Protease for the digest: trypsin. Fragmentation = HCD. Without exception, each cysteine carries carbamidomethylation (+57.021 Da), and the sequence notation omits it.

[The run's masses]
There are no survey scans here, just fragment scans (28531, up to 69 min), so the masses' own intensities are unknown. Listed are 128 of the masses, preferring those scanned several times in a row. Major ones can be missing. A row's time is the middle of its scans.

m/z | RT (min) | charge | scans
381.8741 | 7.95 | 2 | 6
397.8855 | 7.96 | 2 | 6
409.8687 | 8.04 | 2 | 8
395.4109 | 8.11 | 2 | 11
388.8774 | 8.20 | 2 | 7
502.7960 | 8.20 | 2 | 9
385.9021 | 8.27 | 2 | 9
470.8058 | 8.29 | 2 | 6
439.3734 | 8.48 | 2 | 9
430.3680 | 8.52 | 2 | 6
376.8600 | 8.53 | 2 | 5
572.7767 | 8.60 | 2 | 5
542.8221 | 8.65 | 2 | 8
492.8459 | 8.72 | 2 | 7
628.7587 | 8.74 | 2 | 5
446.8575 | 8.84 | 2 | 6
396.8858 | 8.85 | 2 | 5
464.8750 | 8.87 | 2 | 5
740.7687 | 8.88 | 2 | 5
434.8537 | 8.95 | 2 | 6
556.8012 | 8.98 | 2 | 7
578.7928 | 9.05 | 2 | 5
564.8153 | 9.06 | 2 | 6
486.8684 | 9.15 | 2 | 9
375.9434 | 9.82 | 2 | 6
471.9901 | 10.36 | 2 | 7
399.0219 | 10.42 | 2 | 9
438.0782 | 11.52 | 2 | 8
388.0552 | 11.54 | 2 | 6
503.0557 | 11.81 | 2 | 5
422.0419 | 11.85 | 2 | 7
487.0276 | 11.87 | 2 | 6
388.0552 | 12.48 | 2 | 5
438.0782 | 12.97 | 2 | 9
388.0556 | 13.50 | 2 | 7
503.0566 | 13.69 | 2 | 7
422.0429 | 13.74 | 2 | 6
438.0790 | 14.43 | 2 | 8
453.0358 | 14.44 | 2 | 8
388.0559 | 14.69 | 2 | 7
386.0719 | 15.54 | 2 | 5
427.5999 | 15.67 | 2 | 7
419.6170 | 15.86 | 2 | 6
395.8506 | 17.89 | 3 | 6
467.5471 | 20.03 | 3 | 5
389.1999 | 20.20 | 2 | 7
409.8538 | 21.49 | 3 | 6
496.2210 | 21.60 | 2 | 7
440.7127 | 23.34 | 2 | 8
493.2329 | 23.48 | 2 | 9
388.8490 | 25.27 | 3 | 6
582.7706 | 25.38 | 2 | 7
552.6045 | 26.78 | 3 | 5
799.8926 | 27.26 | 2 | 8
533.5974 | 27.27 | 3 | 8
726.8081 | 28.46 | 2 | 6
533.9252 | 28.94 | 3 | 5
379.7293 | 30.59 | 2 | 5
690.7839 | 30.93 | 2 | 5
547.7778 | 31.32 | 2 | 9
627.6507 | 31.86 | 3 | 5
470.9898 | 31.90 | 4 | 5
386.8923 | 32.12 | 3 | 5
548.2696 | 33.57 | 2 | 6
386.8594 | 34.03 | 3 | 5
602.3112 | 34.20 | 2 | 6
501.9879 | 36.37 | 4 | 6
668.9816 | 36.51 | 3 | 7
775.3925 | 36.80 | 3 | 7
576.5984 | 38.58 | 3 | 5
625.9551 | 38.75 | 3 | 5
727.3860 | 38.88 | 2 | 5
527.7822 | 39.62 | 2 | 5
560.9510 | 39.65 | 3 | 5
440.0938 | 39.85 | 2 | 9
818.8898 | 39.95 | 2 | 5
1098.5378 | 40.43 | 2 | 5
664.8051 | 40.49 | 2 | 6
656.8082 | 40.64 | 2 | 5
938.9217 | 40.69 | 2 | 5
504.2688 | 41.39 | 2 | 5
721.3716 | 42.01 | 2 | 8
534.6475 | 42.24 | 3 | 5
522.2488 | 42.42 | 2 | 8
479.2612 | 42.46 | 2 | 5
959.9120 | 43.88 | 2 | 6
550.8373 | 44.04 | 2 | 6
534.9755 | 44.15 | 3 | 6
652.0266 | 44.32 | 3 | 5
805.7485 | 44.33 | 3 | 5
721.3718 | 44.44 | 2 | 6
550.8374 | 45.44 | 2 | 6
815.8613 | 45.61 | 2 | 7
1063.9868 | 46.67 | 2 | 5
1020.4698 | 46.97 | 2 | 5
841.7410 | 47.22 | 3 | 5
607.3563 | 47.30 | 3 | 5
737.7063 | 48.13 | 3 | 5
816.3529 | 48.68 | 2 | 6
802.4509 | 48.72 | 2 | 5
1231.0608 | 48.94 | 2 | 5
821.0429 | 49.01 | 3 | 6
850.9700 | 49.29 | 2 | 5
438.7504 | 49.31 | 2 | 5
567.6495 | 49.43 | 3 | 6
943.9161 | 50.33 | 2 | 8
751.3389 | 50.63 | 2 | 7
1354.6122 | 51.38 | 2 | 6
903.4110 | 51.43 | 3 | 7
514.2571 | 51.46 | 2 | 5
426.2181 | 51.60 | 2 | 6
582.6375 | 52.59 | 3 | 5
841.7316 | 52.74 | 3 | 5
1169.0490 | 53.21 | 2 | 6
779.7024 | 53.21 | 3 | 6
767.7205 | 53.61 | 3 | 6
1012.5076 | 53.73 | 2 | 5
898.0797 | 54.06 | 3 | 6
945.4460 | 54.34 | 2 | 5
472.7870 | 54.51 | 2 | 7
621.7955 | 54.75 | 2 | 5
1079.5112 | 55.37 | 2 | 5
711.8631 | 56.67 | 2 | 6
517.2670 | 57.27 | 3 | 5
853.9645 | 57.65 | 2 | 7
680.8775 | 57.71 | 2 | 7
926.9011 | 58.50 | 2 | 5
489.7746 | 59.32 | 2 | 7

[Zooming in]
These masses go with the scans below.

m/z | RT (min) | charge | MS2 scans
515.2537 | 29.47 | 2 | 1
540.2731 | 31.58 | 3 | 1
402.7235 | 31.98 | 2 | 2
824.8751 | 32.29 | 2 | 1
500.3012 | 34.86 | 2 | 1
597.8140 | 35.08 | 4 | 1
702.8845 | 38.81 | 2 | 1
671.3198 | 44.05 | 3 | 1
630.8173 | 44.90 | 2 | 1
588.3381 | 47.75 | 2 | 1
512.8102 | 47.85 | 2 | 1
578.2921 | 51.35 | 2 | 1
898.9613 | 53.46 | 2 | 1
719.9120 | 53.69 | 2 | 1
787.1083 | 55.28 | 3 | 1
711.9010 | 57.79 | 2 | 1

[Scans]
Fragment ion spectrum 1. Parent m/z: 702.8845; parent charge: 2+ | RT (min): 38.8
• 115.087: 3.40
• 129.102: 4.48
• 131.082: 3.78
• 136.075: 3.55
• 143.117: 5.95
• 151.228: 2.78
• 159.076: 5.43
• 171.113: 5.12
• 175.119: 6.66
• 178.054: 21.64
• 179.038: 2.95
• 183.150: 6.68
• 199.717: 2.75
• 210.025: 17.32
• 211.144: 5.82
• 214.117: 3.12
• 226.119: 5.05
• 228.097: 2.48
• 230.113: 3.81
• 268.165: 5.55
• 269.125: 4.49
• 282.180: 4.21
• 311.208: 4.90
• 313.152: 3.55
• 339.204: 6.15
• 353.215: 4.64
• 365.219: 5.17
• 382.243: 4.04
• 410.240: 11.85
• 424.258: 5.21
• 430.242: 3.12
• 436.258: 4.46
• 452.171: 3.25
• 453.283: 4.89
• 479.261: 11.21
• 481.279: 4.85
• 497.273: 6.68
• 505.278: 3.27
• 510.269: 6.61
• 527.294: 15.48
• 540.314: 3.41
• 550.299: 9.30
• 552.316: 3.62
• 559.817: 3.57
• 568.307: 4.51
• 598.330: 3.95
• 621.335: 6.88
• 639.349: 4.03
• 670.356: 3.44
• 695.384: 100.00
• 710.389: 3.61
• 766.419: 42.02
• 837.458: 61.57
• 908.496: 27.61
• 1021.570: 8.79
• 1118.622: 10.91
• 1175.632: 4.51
Suggested sequence: SAAGPLAAAPAPPSAR
P(correct): 0.99
Peaks accounted for: a2 131.082, b2 159.076, y1 175.119, PL-CO internal 183.150, PL internal 211.144, AAA internal 214.117, AGP internal 226.119, b3 230.113, GPL internal 268.165, b4-H2O 269.125, PLA internal 282.180, AGPL internal 339.204, PLAA internal 353.215, PLAAA internal 424.258, y4 430.242, b6-H2O 479.261, b6 497.273, y5-NH3 510.269, y5 527.294, a7 540.314, b7-H2O 550.299, y12++ 559.817, b7 568.307, y6 598.330, b8-H2O 621.335, b8 639.349, y7 695.384, b9 710.389, y8 766.419, y9 837.458, y10 908.496, y11 1021.570, y12 1118.622, y13 1175.632

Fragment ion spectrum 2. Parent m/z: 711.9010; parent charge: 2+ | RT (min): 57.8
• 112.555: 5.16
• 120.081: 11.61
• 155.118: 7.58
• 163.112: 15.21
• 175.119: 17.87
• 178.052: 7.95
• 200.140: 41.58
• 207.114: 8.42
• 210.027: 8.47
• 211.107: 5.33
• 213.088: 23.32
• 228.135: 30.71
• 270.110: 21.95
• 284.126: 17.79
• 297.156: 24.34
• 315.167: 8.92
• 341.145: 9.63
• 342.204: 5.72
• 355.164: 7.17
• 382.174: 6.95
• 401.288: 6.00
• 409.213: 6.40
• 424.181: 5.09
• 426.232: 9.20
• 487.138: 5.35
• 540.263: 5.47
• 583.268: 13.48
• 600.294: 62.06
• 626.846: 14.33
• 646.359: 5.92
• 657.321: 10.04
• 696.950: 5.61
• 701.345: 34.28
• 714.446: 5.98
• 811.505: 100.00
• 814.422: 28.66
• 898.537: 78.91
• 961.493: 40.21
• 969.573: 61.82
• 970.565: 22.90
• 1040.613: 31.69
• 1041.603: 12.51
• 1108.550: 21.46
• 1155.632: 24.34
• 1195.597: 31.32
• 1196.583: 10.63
Suggested sequence: LGPDAASPLAELIR
P(correct): 0.99
Peaks accounted for: y1 175.119, GPD internal 270.110, PDA internal 284.126, GPDA internal 341.145, PDAA internal 355.164, y3 401.288, y12++ 626.846, y13-H2O++ 646.359, y6 714.446, y7 811.505, y8 898.537, y9 969.573, y10 1040.613, y11 1155.632
Likely interfering peptide: NLSFFLTPPCAR [z=2] - b2 228.135, b3 315.167, y5 600.294, y6 701.345, y7 814.422, y8 961.493, y10 1195.597

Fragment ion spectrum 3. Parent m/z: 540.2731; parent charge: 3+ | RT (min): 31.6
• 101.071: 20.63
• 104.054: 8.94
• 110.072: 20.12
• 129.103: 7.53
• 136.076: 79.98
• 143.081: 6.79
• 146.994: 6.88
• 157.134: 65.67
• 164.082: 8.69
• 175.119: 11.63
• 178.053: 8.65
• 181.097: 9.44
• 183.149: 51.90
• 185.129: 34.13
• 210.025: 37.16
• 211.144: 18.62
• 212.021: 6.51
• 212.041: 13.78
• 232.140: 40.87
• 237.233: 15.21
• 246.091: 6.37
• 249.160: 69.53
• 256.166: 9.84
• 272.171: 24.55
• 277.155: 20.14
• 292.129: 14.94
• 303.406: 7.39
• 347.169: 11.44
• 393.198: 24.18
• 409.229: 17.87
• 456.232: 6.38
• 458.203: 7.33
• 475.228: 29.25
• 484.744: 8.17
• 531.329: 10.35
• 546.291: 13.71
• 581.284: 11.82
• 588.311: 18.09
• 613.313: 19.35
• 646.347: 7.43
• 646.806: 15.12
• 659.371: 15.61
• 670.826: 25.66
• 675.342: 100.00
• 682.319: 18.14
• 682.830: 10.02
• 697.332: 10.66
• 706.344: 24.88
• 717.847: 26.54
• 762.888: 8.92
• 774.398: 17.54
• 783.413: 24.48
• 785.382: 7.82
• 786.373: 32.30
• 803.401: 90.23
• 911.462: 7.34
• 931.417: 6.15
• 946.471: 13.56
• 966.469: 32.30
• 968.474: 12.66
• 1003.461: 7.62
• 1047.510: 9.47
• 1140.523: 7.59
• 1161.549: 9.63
Suggested sequence: ALAAMNTYHDEVRK
P(correct): 0.99
Peaks accounted for: M immonium 104.054, H immonium 110.072, y1-H2O 129.103, Y immonium 136.076, a2 157.134, b2 185.129, b3 256.166, y4 531.329, y9++ 581.284, y5 646.347, y10++ 646.806, y11++ 682.319, y12++ 717.847, y13++ 774.398, y6 783.413, y7 946.471, y8 1047.510, y9 1161.549

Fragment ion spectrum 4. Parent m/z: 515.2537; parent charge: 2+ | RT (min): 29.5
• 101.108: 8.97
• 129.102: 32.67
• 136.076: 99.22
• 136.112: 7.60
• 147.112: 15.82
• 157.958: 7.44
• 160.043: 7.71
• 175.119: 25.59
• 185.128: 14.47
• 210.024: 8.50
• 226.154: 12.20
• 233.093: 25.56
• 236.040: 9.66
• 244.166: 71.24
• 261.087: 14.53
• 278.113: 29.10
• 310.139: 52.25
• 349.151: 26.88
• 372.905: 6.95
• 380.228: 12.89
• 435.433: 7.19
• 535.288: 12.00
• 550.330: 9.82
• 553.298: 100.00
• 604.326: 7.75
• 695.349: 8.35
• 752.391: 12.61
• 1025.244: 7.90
Suggested sequence: YNAQPPDPK
P(correct): 0.99
Peaks accounted for: K immonium 101.108, y1-H2O 129.102, Y immonium 136.076, y1 147.112, y2-H2O 226.154, y2 244.166, b2-NH3 261.087, b2 278.113, PPD internal 310.139, b3 349.151, y5-H2O 535.288, y5 553.298, y7 752.391

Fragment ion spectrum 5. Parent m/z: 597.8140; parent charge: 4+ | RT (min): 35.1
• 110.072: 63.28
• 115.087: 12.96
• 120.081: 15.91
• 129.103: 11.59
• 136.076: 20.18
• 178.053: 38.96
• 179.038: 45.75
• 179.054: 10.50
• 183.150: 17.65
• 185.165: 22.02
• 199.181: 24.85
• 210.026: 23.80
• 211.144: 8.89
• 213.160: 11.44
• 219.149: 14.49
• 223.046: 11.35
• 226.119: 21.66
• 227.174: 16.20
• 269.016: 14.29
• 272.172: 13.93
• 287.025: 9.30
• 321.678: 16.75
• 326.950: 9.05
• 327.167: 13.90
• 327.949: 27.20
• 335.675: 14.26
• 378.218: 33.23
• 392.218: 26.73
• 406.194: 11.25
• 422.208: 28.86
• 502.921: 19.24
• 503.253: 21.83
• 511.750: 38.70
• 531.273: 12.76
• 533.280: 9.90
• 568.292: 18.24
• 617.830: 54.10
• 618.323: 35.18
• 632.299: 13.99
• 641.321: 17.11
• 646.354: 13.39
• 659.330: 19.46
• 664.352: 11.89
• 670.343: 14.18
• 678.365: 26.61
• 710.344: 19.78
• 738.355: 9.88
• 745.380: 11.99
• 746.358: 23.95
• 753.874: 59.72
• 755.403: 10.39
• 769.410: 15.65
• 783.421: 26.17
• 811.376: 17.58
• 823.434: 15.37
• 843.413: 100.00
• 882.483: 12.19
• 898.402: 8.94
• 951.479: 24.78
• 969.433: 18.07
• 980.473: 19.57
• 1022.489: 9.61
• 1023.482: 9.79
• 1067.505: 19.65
Suggested sequence: LPLHNAHVPQTLSHPSQQMPR
P(correct): 0.99
Peaks accounted for: H immonium 110.072, a2 183.150, b2 211.144, y2 272.172, PQT internal 327.167, b7++ 392.218, y7++ 422.208, y13+++ 502.921, y13+++ 13C 503.253, y4 531.273, PLHNA internal 533.280, y11++ 641.321, y5 659.330, PLHNAH internal 670.343, y6 746.358, y13++ 753.874, b7 783.421, y7 843.413, b8 882.483, y8 980.473, y9 1067.505

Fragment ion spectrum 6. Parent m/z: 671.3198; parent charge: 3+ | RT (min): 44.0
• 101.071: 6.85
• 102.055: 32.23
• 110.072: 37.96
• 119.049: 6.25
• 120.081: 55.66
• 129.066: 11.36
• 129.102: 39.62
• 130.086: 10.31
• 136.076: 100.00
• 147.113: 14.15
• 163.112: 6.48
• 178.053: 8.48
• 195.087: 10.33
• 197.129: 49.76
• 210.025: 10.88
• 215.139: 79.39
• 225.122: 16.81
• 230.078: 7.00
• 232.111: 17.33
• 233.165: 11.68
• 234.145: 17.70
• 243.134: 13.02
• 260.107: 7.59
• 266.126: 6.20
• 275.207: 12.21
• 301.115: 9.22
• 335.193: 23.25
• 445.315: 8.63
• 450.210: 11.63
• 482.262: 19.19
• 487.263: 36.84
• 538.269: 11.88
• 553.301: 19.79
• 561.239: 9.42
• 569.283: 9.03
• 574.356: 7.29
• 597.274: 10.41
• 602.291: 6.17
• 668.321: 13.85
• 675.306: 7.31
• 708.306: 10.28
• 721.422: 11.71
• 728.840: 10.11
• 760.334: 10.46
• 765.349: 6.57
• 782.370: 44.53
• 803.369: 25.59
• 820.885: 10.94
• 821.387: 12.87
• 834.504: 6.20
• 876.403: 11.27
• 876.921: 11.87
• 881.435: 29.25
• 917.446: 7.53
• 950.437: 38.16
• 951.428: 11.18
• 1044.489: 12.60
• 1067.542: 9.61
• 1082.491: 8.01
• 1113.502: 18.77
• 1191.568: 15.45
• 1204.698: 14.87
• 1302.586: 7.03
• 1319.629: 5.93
Suggested sequence: EIEPSHQFYVNDAFTSK
P(correct): 0.99
Peaks accounted for: Q immonium 101.071, a1 102.055, H immonium 110.072, F immonium 120.081, y1-H2O 129.102, y1-NH3 130.086, Y immonium 136.076, y1 147.113, a2 215.139, b2-H2O 225.122, ND internal 230.078, y2 234.145, b2 243.134, HQ internal 266.126, NDA internal 301.115, y3 335.193, PSHQ internal 450.210, y4 482.262, QFYV internal 538.269, y5 553.301, PSHQF internal 597.274, y6 668.321, b6-H2O 675.306, y12++ 728.840, y7-NH3 765.349, y7 782.370, b7-H2O 803.369, y14++ 820.885, b7 821.387, y15-H2O++ 876.403, y8 881.435, b8-H2O 950.437, b8-NH3 951.428, y9 1044.489, b9-H2O 1113.502, y10 1191.568, y11-NH3 1302.586, y11 1319.629

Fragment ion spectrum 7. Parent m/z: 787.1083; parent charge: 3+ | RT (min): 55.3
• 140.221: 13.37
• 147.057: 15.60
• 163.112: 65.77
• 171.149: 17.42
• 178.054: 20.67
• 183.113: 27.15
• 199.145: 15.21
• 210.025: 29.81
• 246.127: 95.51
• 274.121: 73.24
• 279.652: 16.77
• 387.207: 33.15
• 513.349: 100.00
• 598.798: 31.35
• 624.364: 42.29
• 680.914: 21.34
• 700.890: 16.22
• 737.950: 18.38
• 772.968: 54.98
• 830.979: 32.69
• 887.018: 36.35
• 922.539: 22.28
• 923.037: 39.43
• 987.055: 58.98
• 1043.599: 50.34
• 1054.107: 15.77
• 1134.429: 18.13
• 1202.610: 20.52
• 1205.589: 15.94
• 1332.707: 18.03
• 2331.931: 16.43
Suggested sequence: CLIEALDAILPPARPTDKPLR
P(correct): 0.90
Peaks accounted for: a2 246.127, b2 274.121, b3 387.207, y4 513.349, y11++ 624.364, y12++ 680.914, y14++ 772.968, y16++ 887.018, y17++ 922.539, y17++ 13C 923.037, y18++ 987.055, y19++ 1043.599

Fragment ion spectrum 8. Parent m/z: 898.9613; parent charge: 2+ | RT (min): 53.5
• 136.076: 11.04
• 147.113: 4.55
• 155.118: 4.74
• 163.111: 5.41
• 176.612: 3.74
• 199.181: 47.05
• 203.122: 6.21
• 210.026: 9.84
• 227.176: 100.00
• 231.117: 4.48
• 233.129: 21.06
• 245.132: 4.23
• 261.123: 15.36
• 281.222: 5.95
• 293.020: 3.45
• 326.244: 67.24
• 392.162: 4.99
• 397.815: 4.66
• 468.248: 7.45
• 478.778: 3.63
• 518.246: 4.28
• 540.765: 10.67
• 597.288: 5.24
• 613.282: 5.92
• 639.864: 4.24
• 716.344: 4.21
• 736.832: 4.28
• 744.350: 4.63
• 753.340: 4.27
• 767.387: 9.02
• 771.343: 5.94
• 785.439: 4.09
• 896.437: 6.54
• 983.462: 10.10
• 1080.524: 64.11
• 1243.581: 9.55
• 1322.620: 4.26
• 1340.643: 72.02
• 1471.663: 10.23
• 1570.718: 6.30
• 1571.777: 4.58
Suggested sequence: IIVMPYPSEGLESAYK
P(correct): 0.75
Also possible: IIVMPYPSEGIESAYK (0.25)
The I/L forms fit the peaks equally well.
Peaks accounted for (first sequence): Y immonium 136.076, y1 147.113, a2 199.181, VM-CO internal 203.122, b2 227.176, VM internal 231.117, PY-CO internal 233.129, PY internal 261.123, b3 326.244, MPY internal 392.162, y4 468.248, y10++ 540.765, y5 597.288, y11-H2O++ 613.282, y7 767.387, y8 896.437, y9 983.462, y10 1080.524, y11 1243.581, y12-H2O 1322.620, y12 1340.643, y13 1471.663, y14 1570.718

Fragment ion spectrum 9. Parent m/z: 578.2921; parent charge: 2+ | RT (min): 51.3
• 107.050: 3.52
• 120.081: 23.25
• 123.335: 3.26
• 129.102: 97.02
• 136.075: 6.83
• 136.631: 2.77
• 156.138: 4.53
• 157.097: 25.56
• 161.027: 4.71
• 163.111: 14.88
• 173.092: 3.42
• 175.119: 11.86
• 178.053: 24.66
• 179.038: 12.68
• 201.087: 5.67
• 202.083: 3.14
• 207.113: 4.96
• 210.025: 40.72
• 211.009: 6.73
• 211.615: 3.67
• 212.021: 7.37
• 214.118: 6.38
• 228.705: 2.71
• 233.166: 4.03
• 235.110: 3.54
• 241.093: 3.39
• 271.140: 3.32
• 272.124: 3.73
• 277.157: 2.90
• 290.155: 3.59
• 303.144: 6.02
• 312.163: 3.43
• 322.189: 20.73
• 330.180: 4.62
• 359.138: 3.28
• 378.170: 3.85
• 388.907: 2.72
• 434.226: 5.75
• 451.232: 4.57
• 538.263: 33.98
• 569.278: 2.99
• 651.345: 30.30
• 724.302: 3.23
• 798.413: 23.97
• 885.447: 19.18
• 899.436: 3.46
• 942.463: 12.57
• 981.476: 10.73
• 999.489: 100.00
Suggested sequence: GVGGSFLSEFR
P(correct): 0.99
Peaks accounted for: F immonium 120.081, a2 129.102, b2 157.097, y1 175.119, GGS internal 202.083, b3 214.118, b4 271.140, y2 322.189, y7-H2O++ 434.226, y3 451.232, y4 538.263, y5 651.345, y6 798.413, y7 885.447, y8 942.463, b10 981.476, y9 999.489

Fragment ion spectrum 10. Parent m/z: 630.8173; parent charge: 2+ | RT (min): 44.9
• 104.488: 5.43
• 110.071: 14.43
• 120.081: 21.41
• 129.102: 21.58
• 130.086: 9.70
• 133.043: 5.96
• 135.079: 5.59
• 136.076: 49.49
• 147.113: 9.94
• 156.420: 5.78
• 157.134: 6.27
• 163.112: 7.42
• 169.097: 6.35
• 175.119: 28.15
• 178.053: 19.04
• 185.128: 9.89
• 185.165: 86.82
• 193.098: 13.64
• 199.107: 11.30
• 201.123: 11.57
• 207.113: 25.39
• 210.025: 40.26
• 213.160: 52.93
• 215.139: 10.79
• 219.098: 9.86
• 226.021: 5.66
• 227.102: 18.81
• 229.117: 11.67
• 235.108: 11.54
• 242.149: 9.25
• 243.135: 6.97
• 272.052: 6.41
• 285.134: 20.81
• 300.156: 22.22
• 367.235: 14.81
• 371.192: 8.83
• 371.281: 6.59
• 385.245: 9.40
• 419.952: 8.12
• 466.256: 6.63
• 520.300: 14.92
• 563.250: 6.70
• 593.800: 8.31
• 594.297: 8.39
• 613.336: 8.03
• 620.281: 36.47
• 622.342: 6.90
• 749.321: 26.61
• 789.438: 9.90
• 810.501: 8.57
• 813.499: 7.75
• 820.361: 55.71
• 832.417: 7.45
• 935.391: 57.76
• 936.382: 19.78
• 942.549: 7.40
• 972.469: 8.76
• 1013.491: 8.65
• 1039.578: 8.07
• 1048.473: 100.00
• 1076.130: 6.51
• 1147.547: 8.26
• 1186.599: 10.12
Suggested sequence: LVLDAEGCLDR
P(correct): 0.99
Peaks accounted for: C(cam) immonium 133.043, y1 175.119, a2 185.165, LD-CO internal 201.123, b2 213.160, LD internal 229.117, LDA internal 300.156, y4 563.250, y5 620.281, y6 749.321, y7 820.361, y8 935.391, y9 1048.473, y10 1147.547

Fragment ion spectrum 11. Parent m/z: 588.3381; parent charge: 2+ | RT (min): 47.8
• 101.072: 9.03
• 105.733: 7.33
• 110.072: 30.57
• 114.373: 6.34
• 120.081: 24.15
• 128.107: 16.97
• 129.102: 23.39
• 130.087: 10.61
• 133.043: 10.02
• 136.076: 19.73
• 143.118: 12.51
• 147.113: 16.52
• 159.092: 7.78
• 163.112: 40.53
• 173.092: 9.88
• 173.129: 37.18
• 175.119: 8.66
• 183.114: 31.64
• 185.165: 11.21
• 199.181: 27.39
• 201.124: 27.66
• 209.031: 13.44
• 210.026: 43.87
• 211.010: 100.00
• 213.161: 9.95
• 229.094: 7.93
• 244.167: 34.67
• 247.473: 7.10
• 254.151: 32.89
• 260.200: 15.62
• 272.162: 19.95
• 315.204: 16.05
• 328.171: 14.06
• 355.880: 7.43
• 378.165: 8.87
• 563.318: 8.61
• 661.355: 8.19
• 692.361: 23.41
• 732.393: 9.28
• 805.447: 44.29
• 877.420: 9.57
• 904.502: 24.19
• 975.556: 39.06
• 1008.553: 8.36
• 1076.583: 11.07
Suggested sequence: VTAVLETFAPK
P(correct): 0.99
Peaks accounted for: F immonium 120.081, y1-H2O 129.102, y1-NH3 130.087, y1 147.113, TA internal 173.092, a2 173.129, b2-H2O 183.114, VL-CO internal 185.165, b2 201.124, VL internal 213.161, y2 244.167, b3-H2O 254.151, b3 272.162, y3 315.204, ETF internal 378.165, y5 563.318, y6 692.361, y7 805.447, y8 904.502, y9 975.556, y10 1076.583

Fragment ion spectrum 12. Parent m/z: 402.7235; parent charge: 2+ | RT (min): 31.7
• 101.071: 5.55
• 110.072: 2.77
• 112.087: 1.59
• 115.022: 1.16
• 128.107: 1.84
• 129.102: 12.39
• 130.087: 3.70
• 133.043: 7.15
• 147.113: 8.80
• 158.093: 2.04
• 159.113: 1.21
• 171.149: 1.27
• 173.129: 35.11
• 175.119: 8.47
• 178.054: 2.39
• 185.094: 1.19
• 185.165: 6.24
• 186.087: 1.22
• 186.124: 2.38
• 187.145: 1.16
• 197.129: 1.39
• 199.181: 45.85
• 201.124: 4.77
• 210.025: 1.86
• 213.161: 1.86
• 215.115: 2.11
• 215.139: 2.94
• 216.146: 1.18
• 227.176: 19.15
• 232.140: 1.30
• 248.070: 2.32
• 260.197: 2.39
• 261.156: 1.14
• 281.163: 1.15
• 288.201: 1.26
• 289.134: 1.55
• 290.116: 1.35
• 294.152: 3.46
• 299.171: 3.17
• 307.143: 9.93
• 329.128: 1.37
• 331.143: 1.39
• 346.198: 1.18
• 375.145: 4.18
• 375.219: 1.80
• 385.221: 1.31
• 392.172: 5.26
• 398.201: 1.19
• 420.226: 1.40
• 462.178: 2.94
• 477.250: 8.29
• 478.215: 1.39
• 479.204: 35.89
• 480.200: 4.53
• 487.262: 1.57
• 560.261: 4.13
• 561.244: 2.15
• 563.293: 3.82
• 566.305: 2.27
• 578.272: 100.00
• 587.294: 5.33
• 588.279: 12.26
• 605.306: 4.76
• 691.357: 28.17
Suggested sequence: ILVSCGR
P(correct): 0.99
Peaks accounted for: R-NH3 immonium 112.087, C(cam) immonium 133.043, y1-NH3 158.093, y1 175.119, LV-CO internal 185.165, a2 199.181, LV internal 213.161, y2-NH3 215.115, b2 227.176, y2 232.140, SC internal 248.070, y3-NH3 375.145, y3 392.172, y4-NH3 462.178, y4 479.204, y5-H2O 560.261, y5-NH3 561.244, y5 578.272, y6 691.357

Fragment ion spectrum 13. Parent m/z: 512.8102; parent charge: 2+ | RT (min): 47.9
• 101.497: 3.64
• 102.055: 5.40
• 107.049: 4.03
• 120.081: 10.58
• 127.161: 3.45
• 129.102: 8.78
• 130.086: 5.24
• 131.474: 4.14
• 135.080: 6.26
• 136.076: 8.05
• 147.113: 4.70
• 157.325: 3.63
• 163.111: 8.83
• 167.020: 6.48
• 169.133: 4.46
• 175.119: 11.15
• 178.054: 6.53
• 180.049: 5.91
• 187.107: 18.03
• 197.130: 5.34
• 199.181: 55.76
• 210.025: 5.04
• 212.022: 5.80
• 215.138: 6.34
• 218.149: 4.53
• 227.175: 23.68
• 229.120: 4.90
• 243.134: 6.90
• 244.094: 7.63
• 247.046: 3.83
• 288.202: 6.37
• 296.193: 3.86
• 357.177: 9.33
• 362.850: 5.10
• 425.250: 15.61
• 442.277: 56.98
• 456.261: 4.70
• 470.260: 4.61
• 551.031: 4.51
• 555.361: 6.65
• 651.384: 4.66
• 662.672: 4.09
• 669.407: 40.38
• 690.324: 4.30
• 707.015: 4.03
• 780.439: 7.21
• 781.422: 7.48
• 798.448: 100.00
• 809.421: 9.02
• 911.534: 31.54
Suggested sequence: ILENLPGLR
P(correct): 0.99
Peaks accounted for: E immonium 102.055, y1 175.119, a2 199.181, LE-CO internal 215.138, b2 227.175, LE internal 243.134, EN internal 244.094, y2 288.202, LEN internal 357.177, y4-NH3 425.250, y4 442.277, b4 470.260, y5 555.361, y6 669.407, y7-H2O 780.439, y7-NH3 781.422, y7 798.448, y8 911.534

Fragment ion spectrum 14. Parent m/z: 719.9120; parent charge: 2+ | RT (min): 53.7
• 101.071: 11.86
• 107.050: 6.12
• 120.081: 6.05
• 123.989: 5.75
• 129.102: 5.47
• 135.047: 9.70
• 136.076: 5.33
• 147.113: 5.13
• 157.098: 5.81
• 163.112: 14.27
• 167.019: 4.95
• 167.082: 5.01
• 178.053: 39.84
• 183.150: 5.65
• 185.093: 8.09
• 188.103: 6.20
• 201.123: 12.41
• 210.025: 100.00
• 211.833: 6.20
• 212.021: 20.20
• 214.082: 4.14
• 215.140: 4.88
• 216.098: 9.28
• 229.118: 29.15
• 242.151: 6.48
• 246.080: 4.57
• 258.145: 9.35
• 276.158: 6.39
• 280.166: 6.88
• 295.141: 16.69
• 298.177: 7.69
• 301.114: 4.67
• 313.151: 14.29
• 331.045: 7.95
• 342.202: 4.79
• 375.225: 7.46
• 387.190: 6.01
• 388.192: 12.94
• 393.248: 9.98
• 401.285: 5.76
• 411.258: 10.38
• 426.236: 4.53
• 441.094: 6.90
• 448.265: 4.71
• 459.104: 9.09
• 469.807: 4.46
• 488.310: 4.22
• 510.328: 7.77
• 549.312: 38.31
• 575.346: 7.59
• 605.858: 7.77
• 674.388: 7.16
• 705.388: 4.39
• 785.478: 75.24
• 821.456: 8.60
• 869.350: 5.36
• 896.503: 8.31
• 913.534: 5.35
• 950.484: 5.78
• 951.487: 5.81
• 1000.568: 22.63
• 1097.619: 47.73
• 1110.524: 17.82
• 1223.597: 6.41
Suggested sequence: LDLPSQPLSIVEK
P(correct): 0.99
Peaks accounted for: Q immonium 101.071, y1-H2O 129.102, y1 147.113, a2 201.123, b2 229.118, y2-H2O 258.145, y2 276.158, LPS-H2O internal 280.166, PSQ-H2O internal 295.141, LPS internal 298.177, PSQ internal 313.151, b3 342.202, y3 375.225, y7++ 393.248, PLSI internal 411.258, LPSQ internal 426.236, y8-H2O++ 448.265, y4 488.310, PLSIV internal 510.328, y10++ 549.312, y5 575.346, y11++ 605.858, y7 785.478, y8-NH3 896.503, y8 913.534, y9 1000.568, y10 1097.619
Likely interfering peptide: NTLCEFTGDILR [z=2] - b2 216.098, y3 401.285, y6 674.388, y7 821.456, y9 1110.524

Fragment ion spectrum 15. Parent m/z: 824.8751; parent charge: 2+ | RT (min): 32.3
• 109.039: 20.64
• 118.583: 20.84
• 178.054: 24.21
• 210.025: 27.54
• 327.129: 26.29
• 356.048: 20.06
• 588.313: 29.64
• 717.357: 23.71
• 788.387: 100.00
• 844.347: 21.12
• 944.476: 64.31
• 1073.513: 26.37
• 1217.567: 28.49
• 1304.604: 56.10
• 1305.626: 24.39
Suggested sequence: AGSESGSEGVAEGADVAR
P(correct): 0.90
Peaks accounted for: b4-H2O 327.129, y6 588.313, y7 717.357, y8 788.387, y10 944.476, y11 1073.513, y13 1217.567, y14 1304.604

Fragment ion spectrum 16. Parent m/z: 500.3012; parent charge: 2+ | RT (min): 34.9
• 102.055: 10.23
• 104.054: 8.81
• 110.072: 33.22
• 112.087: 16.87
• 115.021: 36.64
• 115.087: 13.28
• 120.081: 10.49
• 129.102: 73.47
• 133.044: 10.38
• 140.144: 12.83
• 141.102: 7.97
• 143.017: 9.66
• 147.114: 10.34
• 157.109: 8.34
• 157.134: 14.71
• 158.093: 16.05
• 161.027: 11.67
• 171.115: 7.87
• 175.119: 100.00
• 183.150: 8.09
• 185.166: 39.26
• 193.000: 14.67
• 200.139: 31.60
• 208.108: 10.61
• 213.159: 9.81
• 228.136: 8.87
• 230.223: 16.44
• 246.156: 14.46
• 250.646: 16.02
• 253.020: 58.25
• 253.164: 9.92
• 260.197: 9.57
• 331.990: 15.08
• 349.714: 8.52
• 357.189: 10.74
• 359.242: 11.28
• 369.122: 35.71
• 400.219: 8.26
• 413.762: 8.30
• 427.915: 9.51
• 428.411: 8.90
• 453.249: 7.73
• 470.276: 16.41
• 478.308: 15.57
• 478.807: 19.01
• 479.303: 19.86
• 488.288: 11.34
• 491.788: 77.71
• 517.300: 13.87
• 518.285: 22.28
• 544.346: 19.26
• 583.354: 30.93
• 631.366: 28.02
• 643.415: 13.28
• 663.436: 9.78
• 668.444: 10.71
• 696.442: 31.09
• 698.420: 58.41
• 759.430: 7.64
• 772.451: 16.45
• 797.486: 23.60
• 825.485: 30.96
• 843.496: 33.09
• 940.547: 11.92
Suggested sequence: RAELILER
P(correct): 0.98
Peaks accounted for: E immonium 102.055, R-NH3 immonium 112.087, y1-H2O 157.109, y1-NH3 158.093, y1 175.119, b3 357.189, y3-NH3 400.219, b4-NH3 453.249, b4 470.276, p-NH3++ 491.788, b5 583.354, y5 643.415, a6 668.444, b6 696.442, y6 772.451, a7 797.486, b7 825.485, y7 843.496

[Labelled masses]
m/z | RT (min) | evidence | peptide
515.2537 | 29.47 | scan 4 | YNAQPPDPK
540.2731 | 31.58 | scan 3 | ALAAMNTYHDEVRK
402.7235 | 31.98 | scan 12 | ILVSCGR
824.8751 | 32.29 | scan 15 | AGSESGSEGVAEGADVAR
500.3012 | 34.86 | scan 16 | RAELILER
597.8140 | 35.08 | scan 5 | LPLHNAHVPQTLSHPSQQMPR
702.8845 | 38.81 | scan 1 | SAAGPLAAAPAPPSAR
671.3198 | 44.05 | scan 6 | EIEPSHQFYVNDAFTSK
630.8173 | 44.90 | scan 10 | LVLDAEGCLDR
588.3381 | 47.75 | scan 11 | VTAVLETFAPK
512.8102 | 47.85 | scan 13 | ILENLPGLR
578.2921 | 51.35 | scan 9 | GVGGSFLSEFR
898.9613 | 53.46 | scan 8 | IIVMPYPSEGLESAYK (I or L uncertain)
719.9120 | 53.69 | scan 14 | LDLPSQPLSIVEK
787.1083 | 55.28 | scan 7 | CLIEALDAILPPARPTDKPLR
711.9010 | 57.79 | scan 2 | LGPDAASPLAELIR